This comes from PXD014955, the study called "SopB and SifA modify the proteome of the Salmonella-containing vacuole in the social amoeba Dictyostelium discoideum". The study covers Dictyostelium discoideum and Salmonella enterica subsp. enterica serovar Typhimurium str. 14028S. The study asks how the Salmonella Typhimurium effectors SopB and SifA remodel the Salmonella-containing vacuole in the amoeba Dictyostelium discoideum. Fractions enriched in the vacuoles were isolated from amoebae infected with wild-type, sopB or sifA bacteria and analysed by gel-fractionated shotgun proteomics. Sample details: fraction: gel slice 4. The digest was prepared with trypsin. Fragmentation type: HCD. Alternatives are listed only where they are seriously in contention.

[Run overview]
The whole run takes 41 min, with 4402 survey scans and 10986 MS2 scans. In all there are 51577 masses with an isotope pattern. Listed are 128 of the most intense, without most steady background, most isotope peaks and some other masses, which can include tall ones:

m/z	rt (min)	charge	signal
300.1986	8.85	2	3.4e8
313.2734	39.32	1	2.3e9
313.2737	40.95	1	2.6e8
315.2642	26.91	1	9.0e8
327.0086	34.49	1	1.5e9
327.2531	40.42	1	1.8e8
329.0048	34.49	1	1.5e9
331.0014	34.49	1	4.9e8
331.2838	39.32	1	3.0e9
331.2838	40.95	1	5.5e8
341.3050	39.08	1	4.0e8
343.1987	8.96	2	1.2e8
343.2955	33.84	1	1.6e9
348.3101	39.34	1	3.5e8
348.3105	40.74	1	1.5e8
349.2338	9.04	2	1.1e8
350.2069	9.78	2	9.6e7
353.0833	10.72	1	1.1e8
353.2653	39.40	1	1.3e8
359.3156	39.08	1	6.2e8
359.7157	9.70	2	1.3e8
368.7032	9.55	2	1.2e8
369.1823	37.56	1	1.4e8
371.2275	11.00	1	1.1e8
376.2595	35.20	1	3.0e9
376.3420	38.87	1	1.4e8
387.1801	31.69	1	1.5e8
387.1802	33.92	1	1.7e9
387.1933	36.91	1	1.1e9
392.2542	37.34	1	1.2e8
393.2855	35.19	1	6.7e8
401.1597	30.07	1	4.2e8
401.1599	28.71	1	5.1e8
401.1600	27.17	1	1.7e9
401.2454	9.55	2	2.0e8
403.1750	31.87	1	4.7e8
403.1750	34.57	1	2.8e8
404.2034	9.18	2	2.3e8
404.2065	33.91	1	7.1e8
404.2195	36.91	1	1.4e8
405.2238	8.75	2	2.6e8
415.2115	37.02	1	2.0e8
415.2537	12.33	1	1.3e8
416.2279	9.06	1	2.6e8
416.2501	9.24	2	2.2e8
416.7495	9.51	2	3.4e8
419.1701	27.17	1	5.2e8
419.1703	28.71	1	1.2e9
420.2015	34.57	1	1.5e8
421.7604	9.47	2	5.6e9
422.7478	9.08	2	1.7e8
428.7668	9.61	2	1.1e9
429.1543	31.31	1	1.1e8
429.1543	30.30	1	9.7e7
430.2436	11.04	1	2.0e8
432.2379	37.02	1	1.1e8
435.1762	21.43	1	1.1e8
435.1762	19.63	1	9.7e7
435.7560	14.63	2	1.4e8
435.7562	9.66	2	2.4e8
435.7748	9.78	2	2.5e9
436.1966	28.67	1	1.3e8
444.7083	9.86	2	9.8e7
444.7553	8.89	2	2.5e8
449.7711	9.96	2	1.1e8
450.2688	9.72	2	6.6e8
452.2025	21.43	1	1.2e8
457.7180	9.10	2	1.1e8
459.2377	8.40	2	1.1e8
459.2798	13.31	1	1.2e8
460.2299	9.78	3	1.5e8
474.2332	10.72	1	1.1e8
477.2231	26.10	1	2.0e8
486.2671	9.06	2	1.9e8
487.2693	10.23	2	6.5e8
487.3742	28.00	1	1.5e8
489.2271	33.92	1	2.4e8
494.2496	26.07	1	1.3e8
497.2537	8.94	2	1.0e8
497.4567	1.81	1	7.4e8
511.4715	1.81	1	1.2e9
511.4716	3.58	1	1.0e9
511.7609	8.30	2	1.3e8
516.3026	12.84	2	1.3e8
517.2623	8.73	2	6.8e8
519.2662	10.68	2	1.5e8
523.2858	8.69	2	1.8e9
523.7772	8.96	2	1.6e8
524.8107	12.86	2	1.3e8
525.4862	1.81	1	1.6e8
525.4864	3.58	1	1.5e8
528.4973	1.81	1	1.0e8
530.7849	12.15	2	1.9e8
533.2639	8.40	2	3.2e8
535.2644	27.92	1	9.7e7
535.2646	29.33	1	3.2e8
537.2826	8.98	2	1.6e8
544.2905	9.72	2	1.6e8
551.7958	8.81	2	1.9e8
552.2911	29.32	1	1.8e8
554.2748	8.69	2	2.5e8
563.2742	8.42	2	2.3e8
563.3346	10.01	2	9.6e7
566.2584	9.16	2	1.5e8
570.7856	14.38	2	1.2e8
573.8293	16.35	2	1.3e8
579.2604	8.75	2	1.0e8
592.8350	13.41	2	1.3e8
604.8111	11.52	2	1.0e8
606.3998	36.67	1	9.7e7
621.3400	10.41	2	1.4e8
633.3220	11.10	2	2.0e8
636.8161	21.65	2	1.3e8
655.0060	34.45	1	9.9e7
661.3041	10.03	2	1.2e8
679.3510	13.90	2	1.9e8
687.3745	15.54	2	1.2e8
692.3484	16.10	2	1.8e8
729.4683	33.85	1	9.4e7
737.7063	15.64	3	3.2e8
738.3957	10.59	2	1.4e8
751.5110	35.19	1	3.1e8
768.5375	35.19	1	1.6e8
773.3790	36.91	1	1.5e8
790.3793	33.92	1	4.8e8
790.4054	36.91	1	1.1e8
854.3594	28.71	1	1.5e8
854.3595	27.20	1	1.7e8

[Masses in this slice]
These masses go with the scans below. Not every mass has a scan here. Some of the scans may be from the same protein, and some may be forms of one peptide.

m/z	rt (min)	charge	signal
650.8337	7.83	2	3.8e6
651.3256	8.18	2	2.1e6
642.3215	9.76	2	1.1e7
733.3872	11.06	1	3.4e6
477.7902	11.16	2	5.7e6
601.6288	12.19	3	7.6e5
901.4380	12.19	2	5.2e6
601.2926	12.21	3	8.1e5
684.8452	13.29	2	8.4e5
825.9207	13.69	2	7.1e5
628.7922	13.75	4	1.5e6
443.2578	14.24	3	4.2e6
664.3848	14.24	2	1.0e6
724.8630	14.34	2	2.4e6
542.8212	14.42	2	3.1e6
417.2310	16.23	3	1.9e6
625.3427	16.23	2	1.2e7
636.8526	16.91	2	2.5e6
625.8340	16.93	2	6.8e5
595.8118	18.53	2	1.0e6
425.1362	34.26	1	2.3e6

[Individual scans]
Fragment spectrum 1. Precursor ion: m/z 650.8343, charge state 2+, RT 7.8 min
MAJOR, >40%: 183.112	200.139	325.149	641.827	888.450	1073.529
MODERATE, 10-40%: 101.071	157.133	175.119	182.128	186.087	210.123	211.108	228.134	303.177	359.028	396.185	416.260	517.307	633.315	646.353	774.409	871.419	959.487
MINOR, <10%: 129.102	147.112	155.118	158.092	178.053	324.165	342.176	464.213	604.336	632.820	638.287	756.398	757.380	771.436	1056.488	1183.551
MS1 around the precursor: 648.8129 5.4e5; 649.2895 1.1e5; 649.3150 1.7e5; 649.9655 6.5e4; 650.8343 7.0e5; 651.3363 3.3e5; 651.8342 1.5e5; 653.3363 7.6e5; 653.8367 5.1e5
Annotation: {"a1+": 101.071, "y1-NH3+": 158.092, "y1+": 175.119, "internal-NA": 186.087, "a2+": 200.139, "b2-H2O+": 210.123, "b2-NH3+": 211.108, "b2+": 228.134, "y2+": 303.177, "b3-H2O+": 324.165, "b3-NH3+": 325.149, "b3+": 342.176, "b4-NH3+": 396.185, "y3+": 416.260, "y4+": 517.307, "b6-NH3+": 638.287, "precursor-H2O++": 641.827, "y5+": 646.353, "y6-H2O+": 756.398, "y6-NH3+": 757.380, "y6+": 774.409, "y7-NH3+": 871.419, "y7+": 888.450, "y8+": 959.487, "y9+": 1073.529}
Leading candidate: QVNANQETLQR
Confidence: confident, 99%

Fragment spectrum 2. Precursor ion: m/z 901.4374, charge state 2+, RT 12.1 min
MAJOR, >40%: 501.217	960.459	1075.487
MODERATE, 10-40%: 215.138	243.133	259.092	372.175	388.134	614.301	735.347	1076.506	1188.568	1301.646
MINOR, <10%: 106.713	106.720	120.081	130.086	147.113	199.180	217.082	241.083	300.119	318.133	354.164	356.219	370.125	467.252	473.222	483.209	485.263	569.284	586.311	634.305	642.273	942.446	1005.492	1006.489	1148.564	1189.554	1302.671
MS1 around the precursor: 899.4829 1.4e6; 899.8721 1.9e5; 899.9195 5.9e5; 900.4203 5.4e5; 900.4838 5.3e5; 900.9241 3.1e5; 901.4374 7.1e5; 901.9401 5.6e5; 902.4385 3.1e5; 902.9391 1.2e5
Annotation: {"y1-NH3+": 130.086, "y1+": 147.113, "a2+": 215.138, "internal-EE-H2O": 241.083, "b2+": 243.133, "internal-EE": 259.092, "b3-H2O+": 354.164, "internal-EII": 356.219, "internal-EEE-H2O": 370.125, "b3+": 372.175, "internal-EEE": 388.134, "a4+": 473.222, "b4-H2O+": 483.209, "b4+": 501.217, "b5+": 614.301, "y6+": 634.305, "internal-PQTGEE": 642.273, "y7+": 735.347, "y9-H2O+": 942.446, "y9+": 960.459, "y10+": 1075.487, "y11+": 1188.568, "y12+": 1301.646}
Leading candidate: IEEEIIDPQTGEETAK
Confidence: confident, 99%

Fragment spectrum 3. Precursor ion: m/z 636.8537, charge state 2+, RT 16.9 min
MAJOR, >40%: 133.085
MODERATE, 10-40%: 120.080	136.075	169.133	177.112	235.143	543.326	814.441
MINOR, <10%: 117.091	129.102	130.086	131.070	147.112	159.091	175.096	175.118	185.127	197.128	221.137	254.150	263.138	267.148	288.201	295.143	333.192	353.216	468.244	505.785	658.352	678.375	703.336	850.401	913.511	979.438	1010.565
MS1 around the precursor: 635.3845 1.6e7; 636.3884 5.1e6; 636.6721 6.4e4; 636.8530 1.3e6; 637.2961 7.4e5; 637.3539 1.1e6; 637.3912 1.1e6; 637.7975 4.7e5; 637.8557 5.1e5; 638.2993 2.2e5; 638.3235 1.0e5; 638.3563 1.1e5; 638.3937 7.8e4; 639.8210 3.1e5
Annotation: {"y1-H2O+": 129.102, "y1-NH3+": 130.086, "Imm-Y": 136.075, "y1+": 147.112, "Imm-W": 159.091, "a2+": 235.143, "internal-PVG": 254.150, "b2+": 263.138, "y2+": 333.192, "internal-PVGV": 353.216, "internal-PVGVD": 468.244, "y9++": 505.785, "y4+": 543.326, "y5+": 658.352, "y7+": 814.441, "y8+": 913.511, "y9+": 1010.565}
Leading candidate: VYPVGVDPLWK
Confidence: confident, 99%

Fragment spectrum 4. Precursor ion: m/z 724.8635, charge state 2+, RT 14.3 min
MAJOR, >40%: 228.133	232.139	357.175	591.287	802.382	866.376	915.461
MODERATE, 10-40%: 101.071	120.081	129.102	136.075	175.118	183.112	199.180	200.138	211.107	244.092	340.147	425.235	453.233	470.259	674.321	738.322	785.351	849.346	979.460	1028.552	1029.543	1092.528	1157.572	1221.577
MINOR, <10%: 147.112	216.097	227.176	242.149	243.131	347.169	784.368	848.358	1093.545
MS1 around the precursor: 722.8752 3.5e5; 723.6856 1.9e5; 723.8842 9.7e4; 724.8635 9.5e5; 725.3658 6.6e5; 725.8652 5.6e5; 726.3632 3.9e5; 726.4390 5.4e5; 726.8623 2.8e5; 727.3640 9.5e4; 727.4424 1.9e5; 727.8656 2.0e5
Annotation: {"Imm-Q": 101.071, "Imm-F": 120.081, "y1+": 175.118, "internal-LI-CO": 199.180, "a2+": 200.138, "b2-NH3+": 211.107, "internal-NE-CO": 216.097, "internal-LI": 227.176, "b2+": 228.133, "y2+": 232.139, "internal-IQ": 242.149, "internal-EL": 243.131, "internal-NE": 244.092, "b3-NH3+": 340.147, "y3+": 347.169, "b3+": 357.175, "b4-NH3+": 453.233, "b4+": 470.259, "y5+": 591.287, "y6-CH4SO+": 674.321, "y6+": 738.322, "y7-CH4SO+": 802.382, "y7-NH3+": 849.346, "y7+": 866.376, "y8-CH4SO+": 915.461, "y8+": 979.460, "y9-CH4SO+": 1028.552, "y10+": 1221.577}
Leading candidate: LNELIQM[Oxidation]PFDGR
Confidence: confident, 99%

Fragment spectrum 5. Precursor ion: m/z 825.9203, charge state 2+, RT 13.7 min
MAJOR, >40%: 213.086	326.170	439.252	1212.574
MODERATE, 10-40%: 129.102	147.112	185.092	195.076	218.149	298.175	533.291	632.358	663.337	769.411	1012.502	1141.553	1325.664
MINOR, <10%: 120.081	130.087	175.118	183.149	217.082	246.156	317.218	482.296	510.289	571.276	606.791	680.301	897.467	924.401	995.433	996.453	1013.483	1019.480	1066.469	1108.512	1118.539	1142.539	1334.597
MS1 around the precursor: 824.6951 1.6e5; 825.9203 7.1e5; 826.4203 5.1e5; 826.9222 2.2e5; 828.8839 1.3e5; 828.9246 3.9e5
Annotation: {"y1-H2O+": 129.102, "y1-NH3+": 130.087, "y1+": 147.112, "a2+": 185.092, "b2-H2O+": 195.076, "b2+": 213.086, "internal-SE": 217.082, "y2+": 218.149, "a3+": 298.175, "y3+": 317.218, "b3+": 326.170, "b4+": 439.252, "a5+": 482.296, "b5+": 510.289, "y5+": 533.291, "y10++": 571.276, "y11++": 606.791, "y6+": 632.358, "y12++": 663.337, "y7+": 769.411, "y8+": 897.467, "y9+": 1012.502, "b9+": 1019.480, "b10+": 1118.539, "y10+": 1141.553, "y11+": 1212.574, "y12+": 1325.664, "b12+": 1334.597}
Leading candidate: [Formyl]-SPLLAEDQHVSEVAK
Confidence: probable, 85%
Alternative assignments: S[Formyl]PLLAEDQHVSEVAK, unlikely, 5%

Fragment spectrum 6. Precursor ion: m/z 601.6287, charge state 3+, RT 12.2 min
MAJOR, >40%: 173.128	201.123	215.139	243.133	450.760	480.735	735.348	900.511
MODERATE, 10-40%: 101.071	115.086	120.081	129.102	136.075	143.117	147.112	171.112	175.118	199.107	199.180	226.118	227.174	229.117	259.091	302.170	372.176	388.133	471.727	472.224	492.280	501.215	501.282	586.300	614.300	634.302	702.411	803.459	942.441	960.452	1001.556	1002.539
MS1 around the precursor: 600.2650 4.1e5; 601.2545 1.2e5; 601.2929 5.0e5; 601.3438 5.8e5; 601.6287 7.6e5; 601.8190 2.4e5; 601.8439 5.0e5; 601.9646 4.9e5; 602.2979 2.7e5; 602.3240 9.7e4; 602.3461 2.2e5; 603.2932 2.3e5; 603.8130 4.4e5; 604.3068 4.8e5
Annotation: {"Imm-Q": 101.071, "y1-H2O+": 129.102, "y1+": 147.112, "y2-NH3+": 201.123, "a2+": 215.139, "b2+": 243.133, "y3-NH3+": 302.170, "b3+": 372.176, "internal-EEE": 388.133, "y9-H2O++": 471.727, "y9-NH3++": 472.224, "y9++": 480.735, "b4+": 501.215, "b5+": 614.300, "y6+": 634.302, "y7+": 735.348, "y9-H2O+": 942.441, "y9+": 960.452}
Leading candidate: IEEEIIDPQTGEETAK picked at isotope +1
Confidence: confident, 99%

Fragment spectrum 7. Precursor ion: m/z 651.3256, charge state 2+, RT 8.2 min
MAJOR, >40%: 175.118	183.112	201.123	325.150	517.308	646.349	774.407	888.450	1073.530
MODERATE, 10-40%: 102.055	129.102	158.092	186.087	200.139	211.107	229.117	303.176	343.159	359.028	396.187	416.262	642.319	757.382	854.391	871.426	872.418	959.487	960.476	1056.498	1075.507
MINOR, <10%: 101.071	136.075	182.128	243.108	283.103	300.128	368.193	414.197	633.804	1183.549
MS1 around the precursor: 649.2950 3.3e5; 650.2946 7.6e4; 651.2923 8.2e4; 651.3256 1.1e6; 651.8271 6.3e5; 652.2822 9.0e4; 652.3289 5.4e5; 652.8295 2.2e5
Relative to scan 1, this peptide measures about 0.98 Da heavier. The peaks in common include that scan's y2+, y3+, y4+, y5+, y6+, y7+, y8+ and y9+. Moved by the same mass: that scan's b2+ to 229.117, b3+ to 343.159.
Annotation: {"Imm-Q": 101.071, "a1+": 102.055, "y1-NH3+": 158.092, "y1+": 175.118, "internal-NA": 186.087, "a2+": 201.123, "b2-H2O+": 211.107, "b2+": 229.117, "internal-NQ": 243.108, "internal-NAN": 300.128, "y2+": 303.176, "b3-H2O+": 325.150, "b3+": 343.159, "b4-H2O+": 396.187, "b4+": 414.197, "y3+": 416.262, "y4+": 517.308, "precursor-H2O++": 642.319, "y5+": 646.349, "y6-NH3+": 757.382, "y6+": 774.407, "y7-NH3+": 871.426, "y7+": 888.450, "y8+": 959.487, "y9-NH3+": 1056.498, "y9+": 1073.530}
Leading candidate: Q[Deamidated]VNANQETLQR
Confidence: confident, 99%

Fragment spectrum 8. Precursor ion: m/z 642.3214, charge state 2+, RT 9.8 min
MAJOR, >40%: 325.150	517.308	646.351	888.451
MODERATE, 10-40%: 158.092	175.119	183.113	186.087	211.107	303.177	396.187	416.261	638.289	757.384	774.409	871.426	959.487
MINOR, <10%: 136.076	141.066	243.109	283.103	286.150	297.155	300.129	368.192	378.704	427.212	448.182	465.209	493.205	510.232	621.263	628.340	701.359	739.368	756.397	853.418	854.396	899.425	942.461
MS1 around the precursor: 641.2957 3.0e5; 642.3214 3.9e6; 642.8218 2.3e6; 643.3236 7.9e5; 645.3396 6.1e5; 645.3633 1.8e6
Against scan 1, this peptide measures about 17.03 Da lighter. Recurring here: that scan's y1+, y2+, y3+, y4+, y5+, y6+, y7+ and y8+. Moved by the same mass: that scan's b2+ to 211.107, b3+ to 325.150.
Annotation: {"y1-NH3+": 158.092, "y1+": 175.119, "a2+": 183.113, "internal-NA": 186.087, "b2+": 211.107, "internal-NQ": 243.109, "y2-NH3+": 286.150, "a3+": 297.155, "internal-NAN": 300.129, "y2+": 303.177, "b3+": 325.150, "a4+": 368.192, "y6-H2O++": 378.704, "b4+": 396.187, "y3+": 416.261, "b5-NH3+": 493.205, "b5+": 510.232, "y4+": 517.308, "b6-NH3+": 621.263, "y5-H2O+": 628.340, "b6+": 638.289, "y5+": 646.351, "y6-H2O+": 756.397, "y6-NH3+": 757.384, "y6+": 774.409, "y7-NH3+": 871.426, "y7+": 888.451, "y8-NH3+": 942.461, "y8+": 959.487}
Leading candidate: [Gln->pyro-Glu]-QVNANQETLQR
Confidence: confident, 99%

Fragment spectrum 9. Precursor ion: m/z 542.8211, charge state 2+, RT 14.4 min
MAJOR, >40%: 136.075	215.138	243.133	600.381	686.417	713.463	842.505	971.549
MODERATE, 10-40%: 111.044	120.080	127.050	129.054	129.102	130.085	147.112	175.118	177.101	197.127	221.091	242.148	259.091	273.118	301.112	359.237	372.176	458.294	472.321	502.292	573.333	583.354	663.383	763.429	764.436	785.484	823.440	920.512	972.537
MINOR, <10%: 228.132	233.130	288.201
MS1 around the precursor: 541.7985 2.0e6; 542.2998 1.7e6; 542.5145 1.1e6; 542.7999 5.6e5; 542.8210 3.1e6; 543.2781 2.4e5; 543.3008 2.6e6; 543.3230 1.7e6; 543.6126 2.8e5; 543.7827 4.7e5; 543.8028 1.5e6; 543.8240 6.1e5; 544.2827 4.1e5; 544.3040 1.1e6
Annotation: {"y1+": 175.118, "a2+": 215.138, "internal-IQ": 242.148, "b2+": 243.133, "internal-EE": 259.091, "y2+": 288.201, "y3+": 359.237, "b3+": 372.176, "y4+": 472.321, "y5-NH3+": 583.354, "y5+": 600.381, "y6+": 713.463, "y7+": 842.505, "y8+": 971.549}
Leading candidate: IEEIQLALR
Confidence: confident, 99%

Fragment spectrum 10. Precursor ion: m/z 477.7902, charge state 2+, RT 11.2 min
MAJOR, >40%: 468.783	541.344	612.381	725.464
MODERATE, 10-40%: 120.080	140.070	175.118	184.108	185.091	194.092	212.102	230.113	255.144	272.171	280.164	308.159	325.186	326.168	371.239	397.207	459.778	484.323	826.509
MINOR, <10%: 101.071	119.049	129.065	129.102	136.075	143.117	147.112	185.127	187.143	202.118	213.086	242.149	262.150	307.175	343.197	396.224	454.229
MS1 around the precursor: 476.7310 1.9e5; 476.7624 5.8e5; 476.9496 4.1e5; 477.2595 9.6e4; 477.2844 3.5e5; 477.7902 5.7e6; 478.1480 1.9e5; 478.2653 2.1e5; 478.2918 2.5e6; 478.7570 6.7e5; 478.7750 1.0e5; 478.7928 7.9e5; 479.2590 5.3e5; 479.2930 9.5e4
Annotation: {"a1+": 101.071, "internal-AG": 129.065, "y1+": 175.118, "internal-LA": 185.127, "a2+": 202.118, "b2-H2O+": 212.102, "b2-NH3+": 213.086, "b2+": 230.113, "internal-LAG": 242.149, "y2-NH3+": 255.144, "y2+": 272.171, "b3-H2O+": 325.186, "b3-NH3+": 326.168, "b3+": 343.197, "y3+": 371.239, "b4-H2O+": 396.224, "b4-NH3+": 397.207, "b5-NH3+": 454.229, "precursor-H2O++": 468.783, "y4+": 484.323, "y5+": 541.344, "y6+": 612.381, "y7+": 725.464, "y8+": 826.509}
Leading candidate: QTLAGIVPR
Confidence: confident, 99%

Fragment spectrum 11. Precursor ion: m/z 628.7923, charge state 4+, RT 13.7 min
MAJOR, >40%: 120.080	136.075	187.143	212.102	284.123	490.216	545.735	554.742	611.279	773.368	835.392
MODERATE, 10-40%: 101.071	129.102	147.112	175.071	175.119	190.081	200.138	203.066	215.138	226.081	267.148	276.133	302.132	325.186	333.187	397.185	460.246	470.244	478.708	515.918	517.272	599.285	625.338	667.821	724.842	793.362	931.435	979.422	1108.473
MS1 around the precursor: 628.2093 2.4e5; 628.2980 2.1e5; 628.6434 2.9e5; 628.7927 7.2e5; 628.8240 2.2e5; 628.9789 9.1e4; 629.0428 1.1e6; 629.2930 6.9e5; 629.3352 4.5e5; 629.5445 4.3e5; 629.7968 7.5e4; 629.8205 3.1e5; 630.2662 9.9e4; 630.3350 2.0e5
Annotation: {"Imm-Q": 101.071, "Imm-F": 120.080, "a2+": 175.071, "y1+": 175.119, "b2+": 203.066, "internal-NP": 212.102, "internal-FQ": 276.133, "b3-H2O+": 284.123, "b3+": 302.132, "internal-PNL": 325.186, "y3+": 333.187, "y7++": 397.185, "y4+": 470.244, "y9++": 490.216, "y14+++": 515.918, "y10-H2O++": 545.735, "y10++": 554.742, "y5+": 599.285, "y11++": 611.279, "y12++": 667.821, "y13++": 724.842, "y14++": 773.368, "y7+": 793.362, "y9+": 979.422, "y10+": 1108.473}
Leading candidate: DSVFFQENPNLIEGEGHEHSAR
Confidence: confident, 99%

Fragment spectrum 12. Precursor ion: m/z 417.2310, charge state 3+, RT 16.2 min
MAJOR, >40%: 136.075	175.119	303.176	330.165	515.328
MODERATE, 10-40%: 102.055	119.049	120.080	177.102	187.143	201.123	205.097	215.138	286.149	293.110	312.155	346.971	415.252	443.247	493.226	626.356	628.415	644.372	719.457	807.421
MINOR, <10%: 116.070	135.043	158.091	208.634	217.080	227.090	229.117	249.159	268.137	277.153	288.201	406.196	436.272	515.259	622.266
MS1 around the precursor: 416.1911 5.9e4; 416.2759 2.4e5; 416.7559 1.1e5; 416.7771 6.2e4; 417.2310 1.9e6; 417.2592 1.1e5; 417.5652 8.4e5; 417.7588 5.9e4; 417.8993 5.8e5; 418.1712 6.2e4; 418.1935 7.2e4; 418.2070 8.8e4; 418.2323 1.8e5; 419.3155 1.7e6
Annotation: {"Imm-E": 102.055, "Imm-Y": 136.075, "y1-NH3+": 158.091, "y1+": 175.119, "a2+": 187.143, "internal-DL-CO": 201.123, "y3++": 208.634, "b2+": 215.138, "internal-TD": 217.080, "internal-DL": 229.117, "internal-LY-CO": 249.159, "internal-LY": 277.153, "y2-NH3+": 286.149, "internal-YE": 293.110, "y2+": 303.176, "b3-H2O+": 312.155, "b3+": 330.165, "internal-LYE": 406.196, "a4+": 415.252, "b4+": 443.247, "internal-TDLY": 493.226, "y4+": 515.328, "y5-H2O+": 626.356, "y5+": 644.372}
Leading candidate: ITDLYEVLQR
Confidence: confident, 99%

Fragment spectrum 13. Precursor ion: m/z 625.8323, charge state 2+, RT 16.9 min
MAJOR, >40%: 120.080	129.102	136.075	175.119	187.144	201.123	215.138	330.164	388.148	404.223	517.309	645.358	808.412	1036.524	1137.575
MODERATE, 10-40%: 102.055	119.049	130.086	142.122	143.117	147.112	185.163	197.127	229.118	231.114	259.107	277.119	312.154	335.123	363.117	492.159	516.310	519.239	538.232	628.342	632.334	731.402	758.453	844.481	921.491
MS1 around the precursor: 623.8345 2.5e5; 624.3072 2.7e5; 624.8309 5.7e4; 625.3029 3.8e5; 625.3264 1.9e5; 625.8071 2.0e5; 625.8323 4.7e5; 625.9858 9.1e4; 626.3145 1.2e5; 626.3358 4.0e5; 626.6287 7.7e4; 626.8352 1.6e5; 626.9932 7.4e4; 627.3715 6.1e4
Relative to scan 12, the neutral mass is about 0.98 Da heavier. The peaks in common include that scan's b2+, b3+ and y1+. Moved by the same mass: scan 12's y4+ to 516.310, y5+ to 645.358.
Annotation: {"Imm-E": 102.055, "Imm-Y": 136.075, "y1+": 175.119, "a2+": 187.144, "b2-H2O+": 197.127, "internal-DL-CO": 201.123, "b2+": 215.138, "internal-DL": 229.118, "b3-H2O+": 312.154, "b3+": 330.164, "y4+": 516.310, "y5+": 645.358, "y6+": 808.412, "y7+": 921.491, "y8+": 1036.524, "y9+": 1137.575}
Leading candidate: ITDLYEVLQ[Deamidated]R
Confidence: probable, 95%

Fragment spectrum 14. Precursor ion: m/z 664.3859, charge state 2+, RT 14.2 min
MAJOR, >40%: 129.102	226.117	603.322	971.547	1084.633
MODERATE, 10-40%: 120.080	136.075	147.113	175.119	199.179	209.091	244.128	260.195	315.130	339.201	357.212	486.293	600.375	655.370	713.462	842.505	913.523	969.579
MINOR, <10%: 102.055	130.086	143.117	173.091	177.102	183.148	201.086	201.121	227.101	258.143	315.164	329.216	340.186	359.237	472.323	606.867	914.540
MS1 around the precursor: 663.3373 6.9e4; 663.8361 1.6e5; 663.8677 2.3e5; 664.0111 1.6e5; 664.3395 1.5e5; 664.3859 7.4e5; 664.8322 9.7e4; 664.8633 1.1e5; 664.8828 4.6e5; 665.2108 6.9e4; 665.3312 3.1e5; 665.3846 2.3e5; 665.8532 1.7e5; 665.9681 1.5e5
Relative to scan 9, the neutral mass is about 243.13 Da heavier. Recurring here: that scan's y1+, y3+, y4+, y5+, y6+, y7+ and y8+.
Annotation: {"Imm-E": 102.055, "y1+": 175.119, "b2-H2O+": 226.117, "b2-NH3+": 227.101, "b2+": 244.128, "a3+": 329.216, "b3-H2O+": 339.201, "b3-NH3+": 340.186, "b3+": 357.212, "y3+": 359.237, "y4+": 472.323, "y5+": 600.375, "y10++": 606.867, "precursor-H2O++": 655.370, "y6+": 713.462, "y7+": 842.505, "y8+": 971.547, "y9+": 1084.633}
Leading candidate: DKIEEIQLALR
Confidence: probable, 90%

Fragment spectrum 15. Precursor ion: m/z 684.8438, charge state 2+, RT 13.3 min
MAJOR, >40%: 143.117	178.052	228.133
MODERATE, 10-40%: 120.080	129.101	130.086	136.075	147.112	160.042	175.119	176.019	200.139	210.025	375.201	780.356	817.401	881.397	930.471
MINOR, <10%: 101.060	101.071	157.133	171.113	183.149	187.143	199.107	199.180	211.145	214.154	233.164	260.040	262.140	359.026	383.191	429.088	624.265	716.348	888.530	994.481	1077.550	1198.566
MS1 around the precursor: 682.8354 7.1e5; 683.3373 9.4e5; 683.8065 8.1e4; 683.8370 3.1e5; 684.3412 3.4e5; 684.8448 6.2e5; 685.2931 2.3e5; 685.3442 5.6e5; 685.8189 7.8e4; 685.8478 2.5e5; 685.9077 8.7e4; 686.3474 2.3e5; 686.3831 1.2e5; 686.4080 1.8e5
Annotation: {"Imm-F": 120.080, "y1-H2O+": 129.101, "y1-NH3+": 130.086, "a1+": 143.117, "y1+": 147.112, "b1+": 171.113, "a2+": 200.139, "b2+": 228.133, "y2+": 262.140, "b3+": 375.201, "y5+": 624.265, "y7+": 780.356, "y8-CH4SO+": 817.401, "y8+": 881.397, "y9+": 994.481, "y10-CH4SO+": 1077.550, "y11+": 1198.566}
Leading candidate: [Carbamidomethyl]-LGFITGVM[Oxidation]NTDK
Confidence: probable, 85%
Alternative assignments: none of these, unlikely, 15%

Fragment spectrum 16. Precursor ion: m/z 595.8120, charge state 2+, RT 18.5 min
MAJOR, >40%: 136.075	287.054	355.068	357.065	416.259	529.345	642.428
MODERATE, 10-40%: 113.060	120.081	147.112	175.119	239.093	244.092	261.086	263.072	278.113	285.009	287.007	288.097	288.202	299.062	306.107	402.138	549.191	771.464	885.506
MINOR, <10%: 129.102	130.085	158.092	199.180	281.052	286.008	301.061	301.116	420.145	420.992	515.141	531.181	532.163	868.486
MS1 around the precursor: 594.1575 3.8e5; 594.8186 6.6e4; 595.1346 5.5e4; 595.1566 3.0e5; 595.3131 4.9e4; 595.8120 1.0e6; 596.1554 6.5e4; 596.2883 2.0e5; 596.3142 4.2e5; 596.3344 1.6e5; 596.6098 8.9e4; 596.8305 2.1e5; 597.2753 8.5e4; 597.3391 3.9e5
Annotation: {"Imm-Y": 136.075, "y1-NH3+": 158.092, "y1+": 175.119, "internal-NE": 244.092, "a2+": 278.113, "b2-H2O+": 288.097, "y2+": 288.202, "b2+": 306.107, "b3-H2O+": 402.138, "y3+": 416.259, "b3+": 420.145, "y4+": 529.345, "b4-H2O+": 531.181, "b4-NH3+": 532.163, "b4+": 549.191, "y5+": 642.428, "y6+": 771.464, "y7-NH3+": 868.486, "y7+": 885.506}
Leading candidate: [Formyl]-NYNELIQLR
Confidence: probable, 85%
Alternative assignments: none of these, unlikely, 15%

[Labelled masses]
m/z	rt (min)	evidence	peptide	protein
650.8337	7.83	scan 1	QVNANQETLQR	vatM
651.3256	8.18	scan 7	Q[Deamidated]VNANQETLQR	vatM
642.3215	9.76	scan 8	[Gln->pyro-Glu]-QVNANQETLQR	vatM
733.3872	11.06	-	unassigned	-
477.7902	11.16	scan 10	QTLAGIVPR	vatM
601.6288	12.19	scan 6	IEEEIIDPQTGEETAK picked at isotope +1	vatM
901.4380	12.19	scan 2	IEEEIIDPQTGEETAK	vatM
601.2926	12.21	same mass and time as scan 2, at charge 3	IEEEIIDPQTGEETAK	vatM
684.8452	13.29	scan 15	[Carbamidomethyl]-LGFITGVM[Oxidation]NTDK	vatM
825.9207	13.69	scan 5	[Formyl]-SPLLAEDQHVSEVAK (site uncertain)	vatM
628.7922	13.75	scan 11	DSVFFQENPNLIEGEGHEHSAR	vatM
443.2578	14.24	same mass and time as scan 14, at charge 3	DKIEEIQLALR	vatM
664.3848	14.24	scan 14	DKIEEIQLALR	vatM
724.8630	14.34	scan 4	LNELIQM[Oxidation]PFDGR	vatM
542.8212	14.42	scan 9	IEEIQLALR	vatM
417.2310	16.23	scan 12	ITDLYEVLQR	vatM
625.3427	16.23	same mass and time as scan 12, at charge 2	ITDLYEVLQR	vatM
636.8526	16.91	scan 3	VYPVGVDPLWK	vatM
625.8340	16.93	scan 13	ITDLYEVLQ[Deamidated]R	vatM
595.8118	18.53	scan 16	[Formyl]-NYNELIQLR	vatM
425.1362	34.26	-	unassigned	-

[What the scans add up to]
- Scans 1, 2, 3, 4, 5, 6, 7, 8, 9, 10, 11, 12, 13, 14, 15 and 16: 12 peptides of Vacuolar proton translocating ATPase 100 kDa subunit (vatM, Q54E04). These scans cover residues 116-135, 141-177, 182-193, 216-231, 279-288, 295-303, 342-352, 449-460 and 509-519 of its 815 residues.